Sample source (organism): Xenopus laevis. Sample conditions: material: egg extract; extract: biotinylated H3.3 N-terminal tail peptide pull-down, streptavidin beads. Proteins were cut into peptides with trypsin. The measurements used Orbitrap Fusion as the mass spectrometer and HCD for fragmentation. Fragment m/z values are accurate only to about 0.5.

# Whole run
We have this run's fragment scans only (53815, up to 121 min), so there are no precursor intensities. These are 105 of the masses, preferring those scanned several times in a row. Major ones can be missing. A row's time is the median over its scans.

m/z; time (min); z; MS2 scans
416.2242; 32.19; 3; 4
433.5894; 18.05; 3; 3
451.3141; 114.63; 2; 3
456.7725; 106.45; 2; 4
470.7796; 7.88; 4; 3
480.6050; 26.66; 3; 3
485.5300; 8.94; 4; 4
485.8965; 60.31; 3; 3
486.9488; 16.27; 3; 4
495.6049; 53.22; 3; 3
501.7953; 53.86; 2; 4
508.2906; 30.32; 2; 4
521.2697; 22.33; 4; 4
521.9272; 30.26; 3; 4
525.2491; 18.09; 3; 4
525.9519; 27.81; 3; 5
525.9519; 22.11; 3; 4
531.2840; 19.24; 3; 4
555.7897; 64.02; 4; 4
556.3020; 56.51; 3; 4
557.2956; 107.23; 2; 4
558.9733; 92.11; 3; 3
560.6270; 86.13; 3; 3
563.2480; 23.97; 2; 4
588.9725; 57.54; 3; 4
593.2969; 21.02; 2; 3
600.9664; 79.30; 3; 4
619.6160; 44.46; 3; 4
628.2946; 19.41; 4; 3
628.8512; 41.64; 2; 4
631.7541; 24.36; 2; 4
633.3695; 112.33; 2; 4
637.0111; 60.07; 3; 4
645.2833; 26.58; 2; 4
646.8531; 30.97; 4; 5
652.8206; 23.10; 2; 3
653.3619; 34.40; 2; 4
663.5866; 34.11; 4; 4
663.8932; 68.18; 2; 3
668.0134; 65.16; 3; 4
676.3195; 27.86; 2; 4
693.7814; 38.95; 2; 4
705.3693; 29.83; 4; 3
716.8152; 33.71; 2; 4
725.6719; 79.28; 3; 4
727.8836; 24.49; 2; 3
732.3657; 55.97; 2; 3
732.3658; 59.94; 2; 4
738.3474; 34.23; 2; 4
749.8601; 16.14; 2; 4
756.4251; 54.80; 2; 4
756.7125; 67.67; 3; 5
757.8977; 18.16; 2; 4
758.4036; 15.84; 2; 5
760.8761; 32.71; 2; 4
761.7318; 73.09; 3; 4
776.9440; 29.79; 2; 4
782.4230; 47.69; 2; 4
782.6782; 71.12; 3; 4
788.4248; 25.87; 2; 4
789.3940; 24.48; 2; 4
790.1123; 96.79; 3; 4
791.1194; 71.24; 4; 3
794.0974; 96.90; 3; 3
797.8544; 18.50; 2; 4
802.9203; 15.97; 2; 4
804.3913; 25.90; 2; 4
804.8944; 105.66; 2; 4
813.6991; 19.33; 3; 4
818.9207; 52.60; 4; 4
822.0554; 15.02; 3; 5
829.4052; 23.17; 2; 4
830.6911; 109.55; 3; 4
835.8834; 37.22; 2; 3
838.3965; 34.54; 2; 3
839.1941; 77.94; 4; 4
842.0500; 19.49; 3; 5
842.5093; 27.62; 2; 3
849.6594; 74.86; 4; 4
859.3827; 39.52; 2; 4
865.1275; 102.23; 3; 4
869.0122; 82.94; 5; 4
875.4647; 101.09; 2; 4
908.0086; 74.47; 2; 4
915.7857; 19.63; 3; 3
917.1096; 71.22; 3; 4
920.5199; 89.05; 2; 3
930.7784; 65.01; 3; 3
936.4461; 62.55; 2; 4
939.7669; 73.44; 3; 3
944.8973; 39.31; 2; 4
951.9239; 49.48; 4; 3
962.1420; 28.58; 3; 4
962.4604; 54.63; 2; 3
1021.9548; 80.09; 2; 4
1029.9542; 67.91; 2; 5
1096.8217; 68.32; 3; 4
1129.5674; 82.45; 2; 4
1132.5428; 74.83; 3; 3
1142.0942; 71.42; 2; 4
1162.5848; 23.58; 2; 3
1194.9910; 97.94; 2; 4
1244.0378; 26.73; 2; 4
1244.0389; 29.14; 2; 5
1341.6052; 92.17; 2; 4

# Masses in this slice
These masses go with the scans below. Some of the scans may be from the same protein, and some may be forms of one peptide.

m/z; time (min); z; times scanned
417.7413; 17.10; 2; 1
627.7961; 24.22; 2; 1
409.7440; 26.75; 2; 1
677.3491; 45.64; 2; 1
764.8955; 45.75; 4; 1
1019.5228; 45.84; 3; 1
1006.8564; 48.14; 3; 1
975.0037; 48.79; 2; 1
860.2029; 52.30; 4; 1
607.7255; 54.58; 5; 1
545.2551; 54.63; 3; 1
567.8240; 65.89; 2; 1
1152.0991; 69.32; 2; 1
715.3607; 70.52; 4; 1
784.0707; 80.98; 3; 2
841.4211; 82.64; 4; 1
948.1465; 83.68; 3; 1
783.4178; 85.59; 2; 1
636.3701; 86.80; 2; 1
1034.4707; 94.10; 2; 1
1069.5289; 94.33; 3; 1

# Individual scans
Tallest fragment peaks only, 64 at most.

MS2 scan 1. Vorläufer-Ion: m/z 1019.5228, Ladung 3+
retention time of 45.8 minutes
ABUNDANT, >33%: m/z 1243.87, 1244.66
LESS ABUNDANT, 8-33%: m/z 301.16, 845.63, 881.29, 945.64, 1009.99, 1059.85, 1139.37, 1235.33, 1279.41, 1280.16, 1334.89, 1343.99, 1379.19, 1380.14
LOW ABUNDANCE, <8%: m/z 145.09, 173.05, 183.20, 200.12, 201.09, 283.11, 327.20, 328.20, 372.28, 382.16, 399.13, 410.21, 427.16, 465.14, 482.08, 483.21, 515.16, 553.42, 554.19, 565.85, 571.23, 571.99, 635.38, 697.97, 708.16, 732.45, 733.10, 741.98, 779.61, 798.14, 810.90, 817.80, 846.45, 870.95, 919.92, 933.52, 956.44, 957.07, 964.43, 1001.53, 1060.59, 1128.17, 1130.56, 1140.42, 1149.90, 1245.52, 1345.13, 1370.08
Marked peaks: 145.09 is a2; 173.05 is b2; 283.11 is b3-H2O; 301.16 is b3; 327.20 is y6(2+); 372.28 is b4; 565.85 is y11(2+); 571.23 is b6; 635.38 is y6-H2O; 845.63 is y16(2+); 881.29 is y17(2+); 945.64 is y18(2+); 1009.99 is y19(2+); 1059.85 is y20(2+); 1130.56 is y11; 1243.87 is y24(2+); 1279.41 is y25(2+); 1379.19 is y27(2+)
Top candidate: TAQAQAPISAVEEAPEPVHTGGVYRPPGAR (firm)

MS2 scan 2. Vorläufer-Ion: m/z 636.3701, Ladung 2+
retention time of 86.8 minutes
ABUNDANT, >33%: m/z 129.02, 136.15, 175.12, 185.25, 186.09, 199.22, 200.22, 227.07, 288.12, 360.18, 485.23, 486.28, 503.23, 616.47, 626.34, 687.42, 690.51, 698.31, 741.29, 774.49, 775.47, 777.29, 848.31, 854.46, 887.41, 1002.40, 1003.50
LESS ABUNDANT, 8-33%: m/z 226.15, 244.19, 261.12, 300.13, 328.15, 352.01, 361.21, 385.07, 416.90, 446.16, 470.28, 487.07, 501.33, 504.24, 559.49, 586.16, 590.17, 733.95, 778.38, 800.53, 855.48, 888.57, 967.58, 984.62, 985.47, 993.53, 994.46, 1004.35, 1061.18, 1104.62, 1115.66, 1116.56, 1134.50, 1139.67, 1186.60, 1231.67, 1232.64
Marked peaks: 129.02 is a2; 175.12 is y1; 385.07 is b4; 446.16 is y4; 470.28 is a5; 503.23 is y5; 504.24 is y5 M+1; 616.47 is y6; 687.42 is y7; 774.49 is y8; 775.47 is y8 M+1; 887.41 is y9; 888.57 is y9 M+1; 984.62 is y10-H2O; 985.47 is y10-NH3; 1002.40 is y10; 1115.66 is y11; 1116.56 is y11 M+1
Top candidate: GVIDLSALGLTGR (firm)

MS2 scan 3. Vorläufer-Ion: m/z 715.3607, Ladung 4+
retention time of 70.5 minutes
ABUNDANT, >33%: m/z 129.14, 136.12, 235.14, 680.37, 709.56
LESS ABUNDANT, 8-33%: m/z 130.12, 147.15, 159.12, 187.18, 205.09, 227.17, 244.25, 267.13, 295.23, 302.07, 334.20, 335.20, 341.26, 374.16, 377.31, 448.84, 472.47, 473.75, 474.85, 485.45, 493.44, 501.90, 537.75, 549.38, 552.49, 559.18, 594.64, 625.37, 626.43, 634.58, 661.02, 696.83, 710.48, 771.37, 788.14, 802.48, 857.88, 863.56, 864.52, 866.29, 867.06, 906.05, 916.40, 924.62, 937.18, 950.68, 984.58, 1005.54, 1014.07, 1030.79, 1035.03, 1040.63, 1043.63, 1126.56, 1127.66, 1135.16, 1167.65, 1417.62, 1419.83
Marked peaks: 129.14 is y1-H2O; 147.15 is y1; 159.12 is imm. W; 267.13 is a2; 295.23 is b2; 559.18 is y16(3+); 625.37 is y11(2+); 661.02 is y12(2+); 680.37 is y6; 709.56 is y13(2+); 802.48 is y15(2+); 1417.62 is y13
Top candidate: FFADWLISM(+15.99)GASVPAPTNKEPPTHTK (good)

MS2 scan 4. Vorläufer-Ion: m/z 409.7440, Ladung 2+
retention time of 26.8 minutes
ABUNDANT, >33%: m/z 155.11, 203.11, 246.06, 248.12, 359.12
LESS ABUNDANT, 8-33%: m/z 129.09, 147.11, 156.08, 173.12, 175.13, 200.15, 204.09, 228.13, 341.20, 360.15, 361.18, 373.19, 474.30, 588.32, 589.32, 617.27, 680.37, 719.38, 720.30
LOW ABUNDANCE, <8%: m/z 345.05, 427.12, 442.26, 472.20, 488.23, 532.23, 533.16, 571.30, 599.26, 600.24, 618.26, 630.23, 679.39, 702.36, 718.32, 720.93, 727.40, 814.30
Marked peaks: 129.09 is y1-H2O; 147.11 is y1; 203.11 is a2; 248.12 is y2; 345.05 is b3; 361.18 is y3; 474.30 is y4; 588.32 is y5; 589.32 is y5 M+1; 702.36 is y6-NH3; 719.38 is y6; 720.30 is y6 M+1
Top candidate: VMNLITK (firm)

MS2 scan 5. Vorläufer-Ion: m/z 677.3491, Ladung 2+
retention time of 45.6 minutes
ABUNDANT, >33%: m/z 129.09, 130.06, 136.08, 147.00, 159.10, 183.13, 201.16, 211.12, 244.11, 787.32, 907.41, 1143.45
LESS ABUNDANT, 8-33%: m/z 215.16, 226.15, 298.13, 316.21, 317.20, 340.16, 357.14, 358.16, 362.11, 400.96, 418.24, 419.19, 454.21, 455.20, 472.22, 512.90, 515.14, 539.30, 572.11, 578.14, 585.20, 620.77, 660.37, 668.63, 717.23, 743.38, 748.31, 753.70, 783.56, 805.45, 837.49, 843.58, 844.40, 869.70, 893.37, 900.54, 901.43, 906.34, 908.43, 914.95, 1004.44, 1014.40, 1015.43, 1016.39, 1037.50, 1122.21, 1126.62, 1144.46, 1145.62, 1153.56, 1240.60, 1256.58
Marked peaks: 129.09 is y1-H2O; 130.06 is y1-NH3; 147.00 is y1; 183.13 is a2; 211.12 is b2; 226.15 is y2-H2O; 244.11 is y2; 340.16 is b3; 357.14 is y3; 454.21 is b4; 539.30 is a5; 787.32 is y7; 900.54 is y8; 1014.40 is y9; 1015.43 is y9 M+1; 1143.45 is y10; 1144.46 is y10 M+1; 1256.58 is y11
Top candidate: PLENLDEEGLPK (firm)

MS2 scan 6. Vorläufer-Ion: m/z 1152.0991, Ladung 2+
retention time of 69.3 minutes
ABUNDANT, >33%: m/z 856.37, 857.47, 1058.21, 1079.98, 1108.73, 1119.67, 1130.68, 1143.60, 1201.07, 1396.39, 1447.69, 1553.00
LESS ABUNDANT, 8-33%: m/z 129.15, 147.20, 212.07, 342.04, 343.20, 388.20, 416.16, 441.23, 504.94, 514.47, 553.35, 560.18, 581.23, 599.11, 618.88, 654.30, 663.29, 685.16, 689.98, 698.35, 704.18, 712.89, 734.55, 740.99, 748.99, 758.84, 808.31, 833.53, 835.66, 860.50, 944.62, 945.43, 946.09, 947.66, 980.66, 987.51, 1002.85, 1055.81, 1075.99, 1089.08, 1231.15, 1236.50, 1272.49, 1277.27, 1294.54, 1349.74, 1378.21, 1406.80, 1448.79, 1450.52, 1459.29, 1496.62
Marked peaks: 129.15 is a1 or y1-H2O; 147.20 is y1; 553.35 is b5; 581.23 is y5; 654.30 is b6; 663.29 is y6-NH3 or b13(2+); 808.31 is y8; 856.37 is b8; 857.47 is b8 M+1; 1236.50 is b12-H2O; 1447.69 is y15; 1448.79 is y15 M+1
Top candidate: RVSPLTSDPTEAAAVGAVEASFK (firm)

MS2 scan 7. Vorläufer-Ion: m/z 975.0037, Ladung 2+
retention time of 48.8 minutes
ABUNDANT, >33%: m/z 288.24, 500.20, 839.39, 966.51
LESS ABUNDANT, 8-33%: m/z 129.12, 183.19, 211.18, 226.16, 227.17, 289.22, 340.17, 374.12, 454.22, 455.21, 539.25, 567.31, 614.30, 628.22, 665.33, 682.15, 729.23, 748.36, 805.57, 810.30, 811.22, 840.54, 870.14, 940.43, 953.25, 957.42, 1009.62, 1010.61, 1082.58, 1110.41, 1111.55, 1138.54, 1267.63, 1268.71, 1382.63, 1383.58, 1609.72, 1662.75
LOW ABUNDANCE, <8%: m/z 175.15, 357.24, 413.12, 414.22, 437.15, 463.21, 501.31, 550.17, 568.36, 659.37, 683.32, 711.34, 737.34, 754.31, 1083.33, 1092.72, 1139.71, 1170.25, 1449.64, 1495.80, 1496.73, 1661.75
Against scan 5, this peptide measures about 595.31 Da heavier. Shared peaks include that scan's b2, b3 and b4. Shifted by that mass: scan 5's y2 to 839.39 (y7 here), y7 to 1382.63 (y12 here), y8 to 1495.80 (y13 here), y9 to 1609.72 (y14 here).
Marked peaks: 175.15 is y1; 183.19 is a2; 211.18 is b2; 288.24 is y2; 340.17 is b3; 437.15 is b4-NH3; 454.22 is b4; 500.20 is y4; 501.31 is y4 M+1; 539.25 is a5; 550.17 is b5-NH3; 567.31 is b5; 614.30 is y5; 665.33 is b6-NH3; 748.36 is y13(2+); 805.57 is y14(2+); 839.39 is y7; 840.54 is y7 M+1; 870.14 is y15(2+); 940.43 is b8; 1009.62 is y9; 1010.61 is y9 M+1; 1110.41 is b10; 1111.55 is b10 M+1; 1138.54 is y10; 1139.71 is y10 M+1; 1267.63 is y11; 1268.71 is y11 M+1; 1382.63 is y12; 1383.58 is y12 M+1; 1449.64 is b13; 1495.80 is y13; 1496.73 is y13 M+1; 1609.72 is y14; 1661.75 is b15
Top candidate: PLENLDEEGLPKNPDLR (firm)

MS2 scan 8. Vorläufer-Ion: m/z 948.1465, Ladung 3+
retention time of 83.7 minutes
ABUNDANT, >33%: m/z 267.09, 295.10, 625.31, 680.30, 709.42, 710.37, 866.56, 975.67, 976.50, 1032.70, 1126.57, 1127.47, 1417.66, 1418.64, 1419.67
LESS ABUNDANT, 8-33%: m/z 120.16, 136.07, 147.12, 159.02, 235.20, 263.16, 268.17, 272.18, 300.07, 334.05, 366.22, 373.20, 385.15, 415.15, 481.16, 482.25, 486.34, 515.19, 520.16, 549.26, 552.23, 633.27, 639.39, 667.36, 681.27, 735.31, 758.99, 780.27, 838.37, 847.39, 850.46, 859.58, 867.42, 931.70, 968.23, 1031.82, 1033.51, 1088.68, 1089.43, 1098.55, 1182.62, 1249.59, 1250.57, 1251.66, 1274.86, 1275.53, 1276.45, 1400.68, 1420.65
Compared with scan 3, this peptide measures about 16.00 Da lighter. Shared peaks include that scan's b2, y1, y6, y11(2+), y13 and y13(2+).
Marked peaks: 147.12 is y1; 159.02 is imm. W; 267.09 is a2; 295.10 is b2; 366.22 is b3; 385.15 is y3; 481.16 is b4; 486.34 is y4; 625.31 is y11(2+); 667.36 is b5; 680.30 is y6; 681.27 is y6 M+1; 709.42 is y13(2+); 758.99 is y14(2+); 780.27 is b6; 838.37 is y16(2+); 866.56 is y17(2+); 975.67 is y19(2+); 1088.68 is y21(2+); 1249.59 is y11; 1250.57 is y11 M+1; 1274.86 is y24(2+); 1400.68 is y13-NH3; 1417.66 is y13; 1418.64 is y13 M+1
Top candidate: FFADWLISMGASVPAPTNKEPPTHTK (firm)

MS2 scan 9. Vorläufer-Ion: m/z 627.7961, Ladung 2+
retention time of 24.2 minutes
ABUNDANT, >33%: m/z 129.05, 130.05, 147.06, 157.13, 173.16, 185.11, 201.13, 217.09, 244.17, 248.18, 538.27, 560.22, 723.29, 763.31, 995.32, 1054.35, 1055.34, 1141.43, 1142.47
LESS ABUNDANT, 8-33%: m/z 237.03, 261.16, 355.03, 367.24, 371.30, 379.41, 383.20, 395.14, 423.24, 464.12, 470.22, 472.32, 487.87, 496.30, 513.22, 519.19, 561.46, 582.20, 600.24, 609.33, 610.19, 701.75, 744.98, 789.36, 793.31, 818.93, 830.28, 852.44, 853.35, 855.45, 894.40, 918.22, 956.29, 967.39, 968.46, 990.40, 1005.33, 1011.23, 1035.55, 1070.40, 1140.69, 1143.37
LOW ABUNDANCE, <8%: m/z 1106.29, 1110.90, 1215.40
Marked peaks: 129.05 is y1-H2O; 147.06 is y1; 173.16 is a2; 201.13 is b2; 423.24 is y3; 538.27 is y4; 723.29 is y6; 852.44 is y7; 853.35 is y7 M+1; 967.39 is y8; 995.32 is b9; 1054.35 is y9; 1055.34 is y9 M+1; 1141.43 is y10; 1142.47 is y10 M+1
Top candidate: ISSDEGQDYLK (firm)

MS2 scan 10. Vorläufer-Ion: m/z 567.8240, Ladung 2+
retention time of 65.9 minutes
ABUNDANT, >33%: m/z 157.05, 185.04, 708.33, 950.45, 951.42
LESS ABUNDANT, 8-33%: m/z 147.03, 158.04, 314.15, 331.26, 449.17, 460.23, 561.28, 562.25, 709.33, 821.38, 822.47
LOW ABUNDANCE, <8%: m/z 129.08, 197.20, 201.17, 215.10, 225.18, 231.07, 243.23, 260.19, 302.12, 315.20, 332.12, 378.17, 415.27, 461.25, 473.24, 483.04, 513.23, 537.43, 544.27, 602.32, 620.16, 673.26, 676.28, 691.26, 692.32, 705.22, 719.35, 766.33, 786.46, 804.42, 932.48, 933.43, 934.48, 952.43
Marked peaks: 129.08 is y1-H2O; 147.03 is y1; 157.05 is a2; 185.04 is b2; 260.19 is y2; 314.15 is b3; 331.26 is y3; 460.23 is y4; 544.27 is y5-NH3; 561.28 is y5; 691.26 is y6-NH3; 708.33 is y6; 709.33 is y6 M+1; 821.38 is y7; 822.47 is y7 M+1; 932.48 is y8-H2O; 950.45 is y8; 951.42 is y8 M+1
Top candidate: AIELFTEAIK (firm)

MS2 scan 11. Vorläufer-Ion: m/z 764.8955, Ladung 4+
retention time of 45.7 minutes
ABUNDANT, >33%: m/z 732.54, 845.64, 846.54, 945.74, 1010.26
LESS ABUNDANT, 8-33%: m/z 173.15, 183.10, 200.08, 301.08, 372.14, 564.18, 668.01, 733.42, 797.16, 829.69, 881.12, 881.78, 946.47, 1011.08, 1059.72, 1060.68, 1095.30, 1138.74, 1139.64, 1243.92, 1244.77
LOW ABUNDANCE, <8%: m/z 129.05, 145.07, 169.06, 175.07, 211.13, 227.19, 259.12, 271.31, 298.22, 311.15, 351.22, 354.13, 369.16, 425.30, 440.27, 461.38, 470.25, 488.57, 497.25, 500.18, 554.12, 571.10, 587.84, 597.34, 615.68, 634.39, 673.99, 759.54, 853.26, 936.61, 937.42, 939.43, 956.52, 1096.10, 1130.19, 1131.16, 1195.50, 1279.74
Same neutral mass as scan 1, in a different charge state and at about the same time. Recurring here: scan 1's b4, b6, y16(2+), y17(2+), y18(2+), y19(2+), y20(2+) and y24(2+).
Marked peaks: 145.07 is a2; 173.15 is b2; 175.07 is y1; 301.08 is b3; 354.13 is b4-H2O; 372.14 is b4; 497.25 is y5; 500.18 is b5; 564.18 is y16(3+); 571.10 is b6; 634.39 is y12(2+); 732.54 is y14(2+) or b15(2+); 829.69 is y24(3+); 845.64 is y16(2+); 881.12 is y17(2+); 939.43 is b10; 945.74 is y18(2+); 1010.26 is y19(2+); 1059.72 is y20(2+); 1095.30 is y21(2+); 1138.74 is y22(2+); 1243.92 is y24(2+)
Top candidate: TAQAQAPISAVEEAPEPVHTGGVYRPPGAR (firm)

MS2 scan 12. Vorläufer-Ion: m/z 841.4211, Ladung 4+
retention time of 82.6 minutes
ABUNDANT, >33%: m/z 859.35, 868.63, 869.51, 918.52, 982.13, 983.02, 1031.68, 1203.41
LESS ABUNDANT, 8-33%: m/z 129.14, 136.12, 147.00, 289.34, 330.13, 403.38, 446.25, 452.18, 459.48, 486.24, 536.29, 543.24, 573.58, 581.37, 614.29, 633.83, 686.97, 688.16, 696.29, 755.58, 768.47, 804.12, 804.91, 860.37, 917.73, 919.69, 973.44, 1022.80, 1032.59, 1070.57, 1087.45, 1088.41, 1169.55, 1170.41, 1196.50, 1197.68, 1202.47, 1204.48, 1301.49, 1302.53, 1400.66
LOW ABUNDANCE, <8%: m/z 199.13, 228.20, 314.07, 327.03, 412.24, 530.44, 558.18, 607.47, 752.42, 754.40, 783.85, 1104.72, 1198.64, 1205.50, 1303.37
Marked peaks: 129.14 is a1 or y1-H2O; 136.12 is imm. Y; 147.00 is y1; 289.34 is y3; 327.03 is b3; 412.24 is b8(2+); 452.18 is y4; 581.37 is y5; 686.97 is b14(2+); 696.29 is y6; 768.47 is b15(2+); 804.12 is b16(2+); 859.35 is y7; 860.37 is y7 M+1; 868.63 is b17(2+); 917.73 is b18(2+); 973.44 is b19-NH3(2+) or b19-H2O(2+); 982.13 is b19(2+); 1031.68 is b20(2+); 1087.45 is y9; 1104.72 is b12-NH3; 1196.50 is b23(2+); 1202.47 is y10; 1301.49 is y11; 1302.53 is y11 M+1; 1400.66 is y12
Top candidate: RGLPQLGTLGAGNHYAEVQVVDDIYDEYAAK (firm)

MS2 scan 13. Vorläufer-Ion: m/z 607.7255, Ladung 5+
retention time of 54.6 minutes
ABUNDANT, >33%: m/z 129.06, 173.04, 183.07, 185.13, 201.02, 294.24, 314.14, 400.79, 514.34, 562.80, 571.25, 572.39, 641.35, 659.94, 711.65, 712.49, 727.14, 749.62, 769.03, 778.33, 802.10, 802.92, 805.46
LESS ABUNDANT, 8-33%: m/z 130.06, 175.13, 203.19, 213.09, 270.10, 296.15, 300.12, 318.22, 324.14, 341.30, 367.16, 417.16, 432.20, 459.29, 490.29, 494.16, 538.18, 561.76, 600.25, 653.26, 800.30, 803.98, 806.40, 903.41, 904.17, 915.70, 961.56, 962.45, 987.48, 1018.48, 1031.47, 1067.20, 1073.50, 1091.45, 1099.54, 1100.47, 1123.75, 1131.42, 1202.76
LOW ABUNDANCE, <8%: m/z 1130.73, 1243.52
Marked peaks: 173.04 is a2; 175.13 is y1; 183.07 is b2-H2O; 201.02 is b2; 270.10 is y2-H2O; 400.79 is y7(2+); 417.16 is y3; 514.34 is y4; 571.25 is y5; 572.39 is y5 M+1; 641.35 is y17(3+); 711.65 is y19(3+); 749.62 is y20(3+); 800.30 is y7; 802.10 is y22(3+); 903.41 is b9; 961.56 is y17(2+); 1018.48 is y18(2+); 1099.54 is y10; 1100.47 is y10 M+1; 1123.75 is y20(2+); 1202.76 is y22(2+)
Top candidate: EATESLASNPIHYRPVAVALDTKGPEIR (firm)

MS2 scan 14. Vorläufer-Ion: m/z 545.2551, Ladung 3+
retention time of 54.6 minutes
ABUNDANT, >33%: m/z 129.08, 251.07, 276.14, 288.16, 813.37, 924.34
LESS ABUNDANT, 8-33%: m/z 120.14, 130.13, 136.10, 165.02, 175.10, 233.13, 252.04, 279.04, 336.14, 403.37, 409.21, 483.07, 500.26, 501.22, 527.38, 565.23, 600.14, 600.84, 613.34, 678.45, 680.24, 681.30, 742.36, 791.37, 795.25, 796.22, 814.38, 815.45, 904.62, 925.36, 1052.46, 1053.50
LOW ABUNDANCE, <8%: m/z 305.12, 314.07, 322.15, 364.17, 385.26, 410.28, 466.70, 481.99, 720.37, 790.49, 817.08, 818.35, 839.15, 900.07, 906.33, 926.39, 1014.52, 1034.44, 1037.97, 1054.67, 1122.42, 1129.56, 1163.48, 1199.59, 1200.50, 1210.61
Marked peaks: 120.14 is imm. F; 136.10 is imm. Y; 175.10 is y1; 251.07 is a2; 279.04 is b2; 305.12 is y2-NH3; 322.15 is y2; 336.14 is b3; 409.21 is y3; 410.28 is y3 M+1; 565.23 is y5; 600.14 is y10(2+); 613.34 is b11(2+); 678.45 is y12(2+); 680.24 is y6; 795.25 is y7; 906.33 is y8-H2O; 924.34 is y8; 925.36 is y8 M+1; 1034.44 is y9-H2O; 1052.46 is y9; 1199.59 is y10; 1200.50 is y10 M+1
Top candidate: DYGVFKEDDGVSFR (firm)

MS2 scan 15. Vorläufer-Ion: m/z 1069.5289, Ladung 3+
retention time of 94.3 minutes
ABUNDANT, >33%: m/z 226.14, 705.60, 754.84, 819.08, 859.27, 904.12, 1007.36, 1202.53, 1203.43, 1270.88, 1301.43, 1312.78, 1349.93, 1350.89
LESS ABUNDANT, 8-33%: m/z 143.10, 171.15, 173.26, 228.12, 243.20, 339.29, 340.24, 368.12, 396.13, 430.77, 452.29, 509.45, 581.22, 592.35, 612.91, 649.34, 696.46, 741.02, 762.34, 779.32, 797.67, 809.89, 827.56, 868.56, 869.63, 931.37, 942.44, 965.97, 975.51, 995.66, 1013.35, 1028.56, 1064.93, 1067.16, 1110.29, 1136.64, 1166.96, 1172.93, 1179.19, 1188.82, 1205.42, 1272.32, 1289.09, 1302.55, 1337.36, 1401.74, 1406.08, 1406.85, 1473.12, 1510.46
Compared with scan 12, this peptide measures about 156.09 Da lighter. Recurring here: scan 12's y4, y5, y6, y7, y10 and y11. Moved by the same mass, divided by the ion's charge: scan 12's b3 to 171.15 (b2 here), b19(2+) to 904.12 (b18(2+) here).
Marked peaks: 143.10 is a2; 171.15 is b2; 368.12 is a4; 396.13 is b4; 452.29 is y4; 509.45 is b5; 581.22 is y5; 649.34 is b7-H2O; 696.46 is y6; 762.34 is b8-H2O; 809.89 is y22(3+); 859.27 is y7; 904.12 is b18(2+); 1064.93 is y18(2+); 1202.53 is y10; 1270.88 is y23(2+); 1301.43 is y11; 1302.55 is y11 M+1; 1349.93 is y25(2+); 1406.08 is y26(2+)
Top candidate: GLPQLGTLGAGNHYAEVQVVDDIYDEYAAK (good)

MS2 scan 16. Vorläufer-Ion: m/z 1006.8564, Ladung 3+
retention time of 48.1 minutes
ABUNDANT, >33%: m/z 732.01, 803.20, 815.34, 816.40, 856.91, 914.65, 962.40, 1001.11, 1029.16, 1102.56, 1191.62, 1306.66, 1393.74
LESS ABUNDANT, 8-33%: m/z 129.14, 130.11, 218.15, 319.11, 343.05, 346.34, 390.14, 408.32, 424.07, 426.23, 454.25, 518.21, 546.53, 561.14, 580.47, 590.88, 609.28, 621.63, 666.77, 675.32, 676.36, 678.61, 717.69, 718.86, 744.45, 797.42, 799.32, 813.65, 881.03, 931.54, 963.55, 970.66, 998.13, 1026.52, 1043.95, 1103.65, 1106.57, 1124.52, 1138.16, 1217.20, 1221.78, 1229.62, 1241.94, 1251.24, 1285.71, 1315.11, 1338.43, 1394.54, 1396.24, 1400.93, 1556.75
Marked peaks: 129.14 is y1-H2O; 130.11 is y1-NH3; 218.15 is y2; 319.11 is y3; 390.14 is y4; 408.32 is y8(2+); 518.21 is y5; 675.32 is b13(2+); 732.01 is b14(2+); 744.45 is b7; 797.42 is y8-H2O; 813.65 is b15(2+); 815.34 is y8; 816.40 is y8 M+1; 856.91 is b16(2+); 914.65 is b17(2+); 962.40 is y9; 963.55 is y9 M+1; 1001.11 is prec-H2O(3+); 1026.52 is b10; 1029.16 is b19(2+); 1102.56 is b20(2+); 1106.57 is b11-NH3; 1138.16 is y21(2+); 1191.62 is y11; 1251.24 is b23(2+); 1306.66 is y12; 1315.11 is b24(2+); 1393.74 is y13; 1394.54 is y13 M+1; 1556.75 is y14
Top candidate: ASVTTRKPQGPPEIYSDTQFPSLQATAK (firm)

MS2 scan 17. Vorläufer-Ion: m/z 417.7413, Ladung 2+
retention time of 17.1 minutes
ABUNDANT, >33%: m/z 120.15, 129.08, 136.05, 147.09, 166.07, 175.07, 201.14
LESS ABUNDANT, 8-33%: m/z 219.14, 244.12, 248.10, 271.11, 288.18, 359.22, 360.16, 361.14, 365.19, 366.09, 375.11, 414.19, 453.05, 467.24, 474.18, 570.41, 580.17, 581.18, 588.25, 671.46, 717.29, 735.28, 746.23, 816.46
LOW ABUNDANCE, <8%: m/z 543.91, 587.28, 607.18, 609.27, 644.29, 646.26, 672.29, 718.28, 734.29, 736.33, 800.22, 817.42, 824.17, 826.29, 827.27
Relative to scan 4, the neutral mass is about 15.99 Da heavier. The peaks in common include that scan's y1, y2 and y5. Moved by the same mass: scan 4's y6 to 735.28.
Marked peaks: 129.08 is y1-H2O; 147.09 is y1; 219.14 is a2; 248.10 is y2; 361.14 is y3 or b3; 474.18 is b4 or y4; 587.28 is b5; 588.25 is y5; 717.29 is y6-H2O; 735.28 is y6; 736.33 is y6 M+1
Top candidate: VM(+15.99)NLITK (firm)

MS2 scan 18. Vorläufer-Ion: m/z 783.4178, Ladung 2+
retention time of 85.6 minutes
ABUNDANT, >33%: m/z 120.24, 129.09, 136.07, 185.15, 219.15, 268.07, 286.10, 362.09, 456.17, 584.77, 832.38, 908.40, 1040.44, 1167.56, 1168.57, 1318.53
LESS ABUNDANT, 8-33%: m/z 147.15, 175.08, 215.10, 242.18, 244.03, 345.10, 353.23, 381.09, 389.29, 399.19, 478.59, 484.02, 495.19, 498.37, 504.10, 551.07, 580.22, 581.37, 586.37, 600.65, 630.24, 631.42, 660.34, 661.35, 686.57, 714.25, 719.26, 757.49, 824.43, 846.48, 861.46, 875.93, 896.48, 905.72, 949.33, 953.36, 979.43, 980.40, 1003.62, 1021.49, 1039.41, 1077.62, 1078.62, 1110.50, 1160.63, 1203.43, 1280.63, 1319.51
Marked peaks: 120.24 is imm. F; 129.09 is y1-H2O; 147.15 is y1; 185.15 is b2; 242.18 is y2-H2O; 268.07 is b3-H2O; 286.10 is b3; 381.09 is b4-H2O; 389.29 is y3; 399.19 is b4; 456.17 is b5; 584.77 is y10(2+); 630.24 is y5; 832.38 is y7; 979.43 is y8; 1021.49 is a10; 1110.50 is y9; 1160.63 is b11-NH3; 1167.56 is y10; 1168.57 is y10 M+1; 1280.63 is y11
Top candidate: (+42.01)-AATIGMFSDLKEIK (firm)

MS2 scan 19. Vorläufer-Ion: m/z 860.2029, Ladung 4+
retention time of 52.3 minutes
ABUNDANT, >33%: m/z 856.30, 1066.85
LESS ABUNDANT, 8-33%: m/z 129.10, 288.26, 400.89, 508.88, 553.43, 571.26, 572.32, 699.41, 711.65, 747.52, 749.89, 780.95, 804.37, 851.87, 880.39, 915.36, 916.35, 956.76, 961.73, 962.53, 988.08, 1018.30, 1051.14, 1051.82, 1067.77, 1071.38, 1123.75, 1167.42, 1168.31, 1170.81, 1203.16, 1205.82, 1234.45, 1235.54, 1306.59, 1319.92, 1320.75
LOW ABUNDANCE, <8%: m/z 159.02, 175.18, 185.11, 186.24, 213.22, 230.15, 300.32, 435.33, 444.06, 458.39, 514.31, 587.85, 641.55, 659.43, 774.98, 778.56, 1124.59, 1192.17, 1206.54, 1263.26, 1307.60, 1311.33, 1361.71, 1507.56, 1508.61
Marked peaks: 175.18 is y1; 288.26 is y2; 400.89 is b7(2+) or y7(2+); 444.06 is b8(2+); 458.39 is y8(2+); 514.31 is y4; 553.43 is b10(2+) or y5-H2O; 571.26 is y5; 572.32 is y5 M+1; 641.55 is y17(3+); 699.41 is y6; 711.65 is y19(3+); 747.52 is b20(3+); 778.56 is y21(3+); 804.37 is b22(3+); 880.39 is y24(3+) or b24(3+); 915.36 is y8; 956.76 is b26(3+) or y26(3+); 961.73 is y17(2+); 1018.30 is y18(2+); 1051.14 is b29(3+); 1066.85 is y19(2+); 1123.75 is y20(2+); 1167.42 is y21(2+); 1205.82 is b22(2+); 1306.59 is b12; 1307.60 is b12 M+1; 1319.92 is y24(2+) or b24(2+)
Top candidate: NVREATESFASNPIHYRPVAVALDTKGPEIR (firm)

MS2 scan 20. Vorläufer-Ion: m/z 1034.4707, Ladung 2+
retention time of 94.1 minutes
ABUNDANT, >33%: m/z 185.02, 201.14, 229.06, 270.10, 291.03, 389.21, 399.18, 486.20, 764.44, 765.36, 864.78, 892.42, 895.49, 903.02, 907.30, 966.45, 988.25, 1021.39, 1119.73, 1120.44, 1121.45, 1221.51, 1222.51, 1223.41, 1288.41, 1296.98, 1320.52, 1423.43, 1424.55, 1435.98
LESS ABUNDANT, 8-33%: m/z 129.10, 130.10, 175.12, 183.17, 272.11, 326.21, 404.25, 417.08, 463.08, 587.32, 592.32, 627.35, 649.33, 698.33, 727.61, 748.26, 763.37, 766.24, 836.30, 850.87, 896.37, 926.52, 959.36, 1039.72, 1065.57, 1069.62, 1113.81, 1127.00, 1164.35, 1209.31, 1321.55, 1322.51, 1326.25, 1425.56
Marked peaks: 129.10 is y1-H2O; 130.10 is y1-NH3; 201.14 is a2; 229.06 is b2; 291.03 is y3; 404.25 is y4; 592.32 is y6; 649.33 is y7; 748.26 is b7; 763.37 is y8; 892.42 is y9; 1120.44 is y11; 1221.51 is y12; 1222.51 is y12 M+1; 1320.52 is y13; 1321.55 is y13 M+1; 1423.43 is y14; 1424.55 is y14 M+1
Top candidate: DIGPDFCVTEVENGGMLGSK (firm)

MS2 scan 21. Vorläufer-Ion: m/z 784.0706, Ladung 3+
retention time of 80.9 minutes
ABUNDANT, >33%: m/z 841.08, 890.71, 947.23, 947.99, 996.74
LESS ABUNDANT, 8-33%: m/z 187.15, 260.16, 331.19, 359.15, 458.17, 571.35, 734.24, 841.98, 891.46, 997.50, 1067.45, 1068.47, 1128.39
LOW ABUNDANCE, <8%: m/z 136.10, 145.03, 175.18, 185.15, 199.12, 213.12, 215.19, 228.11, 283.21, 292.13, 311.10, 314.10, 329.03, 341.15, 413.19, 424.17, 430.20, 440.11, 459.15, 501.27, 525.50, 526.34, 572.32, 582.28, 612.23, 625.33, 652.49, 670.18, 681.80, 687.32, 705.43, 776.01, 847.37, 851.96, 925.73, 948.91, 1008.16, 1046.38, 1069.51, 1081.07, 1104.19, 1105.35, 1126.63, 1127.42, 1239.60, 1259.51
Marked peaks: 145.03 is b2; 175.18 is y1; 260.16 is b3; 331.19 is a4; 341.15 is b4-H2O; 359.15 is b4; 430.20 is a5; 458.17 is b5; 459.15 is b5 M+1; 571.35 is b6; 612.23 is y11(2+); 705.43 is y12(2+); 734.24 is y13(2+); 841.08 is y15(2+); 890.71 is y16(2+); 947.23 is y17(2+); 996.74 is y18(2+); 1067.45 is y10; 1068.47 is y10 M+1
Top candidate: SGDVVIVLTGWRPGSGFTNTMR (firm)

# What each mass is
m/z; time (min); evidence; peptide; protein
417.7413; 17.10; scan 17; VM(+15.99)NLITK; st13.S
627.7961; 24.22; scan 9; ISSDEGQDYLK; a variant or close relative of rtcb.S
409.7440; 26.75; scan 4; VMNLITK; st13.S
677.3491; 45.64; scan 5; PLENLDEEGLPK; a variant or close relative of psmd6.L
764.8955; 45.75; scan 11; TAQAQAPISAVEEAPEPVHTGGVYRPPGAR; Protein CDV3 homolog (A0A974HFC7)
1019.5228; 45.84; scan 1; TAQAQAPISAVEEAPEPVHTGGVYRPPGAR; Protein CDV3 homolog (A0A974HFC7)
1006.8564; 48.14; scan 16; ASVTTRKPQGPPEIYSDTQFPSLQATAK; Protein CDV3 homolog (A0A974HFC7)
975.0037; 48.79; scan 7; PLENLDEEGLPKNPDLR; a variant or close relative of psmd6.L
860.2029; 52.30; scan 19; NVREATESFASNPIHYRPVAVALDTKGPEIR; a variant or close relative of pkm
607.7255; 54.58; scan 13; EATESLASNPIHYRPVAVALDTKGPEIR; pkm
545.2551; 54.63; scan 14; DYGVFKEDDGVSFR; prdx1.S
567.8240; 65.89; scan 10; AIELFTEAIK; st13.S
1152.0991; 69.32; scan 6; RVSPLTSDPTEAAAVGAVEASFK; a variant or close relative of pkm
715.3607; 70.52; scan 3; FFADWLISM(+15.99)GASVPAPTNKEPPTHTK; st13.S
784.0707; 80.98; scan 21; SGDVVIVLTGWRPGSGFTNTMR; pkm
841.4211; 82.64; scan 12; RGLPQLGTLGAGNHYAEVQVVDDIYDEYAAK; rtcb.S
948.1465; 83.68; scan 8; FFADWLISMGASVPAPTNKEPPTHTK; st13.S
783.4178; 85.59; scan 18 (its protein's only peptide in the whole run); (+42.01)-AATIGMFSDLKEIK; cdc23.L (rests on one peptide)
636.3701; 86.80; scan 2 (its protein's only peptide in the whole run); GVIDLSALGLTGR; pik3r4.L (rests on one peptide)
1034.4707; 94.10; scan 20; DIGPDFCVTEVENGGMLGSK; a variant or close relative of pkm
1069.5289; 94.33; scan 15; GLPQLGTLGAGNHYAEVQVVDDIYDEYAAK; rtcb.S

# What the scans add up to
- Scans 1, 11 and 16: 2 peptides of Protein CDV3 homolog (XELAEV_18031133mg, A0A974HFC7). These scans cover residues 138-195 of its 242 residues.
- Scans 3, 4, 8, 10 and 17: 3 peptides of MGC78939 protein (st13.S, Q6DEC8). These scans cover residues 30-55, 131-140 and 364-370 of its 379 residues.
- Scans 5 and 7: 2 peptides of 26S proteasome non-ATPase regulatory subunit 6 (psmd6.L, Q7ZYE1) or of its close relatives.
- Scans 6, 13, 19, 20 and 21: 5 peptides of Pyruvate kinase PKM (pkm, Q92122) or of its close relatives.
- Scans 9, 12 and 15: 3 peptides of RNA-splicing ligase RtcB homolog (rtcb.S, A0A1L8GQR4) or of its close relatives.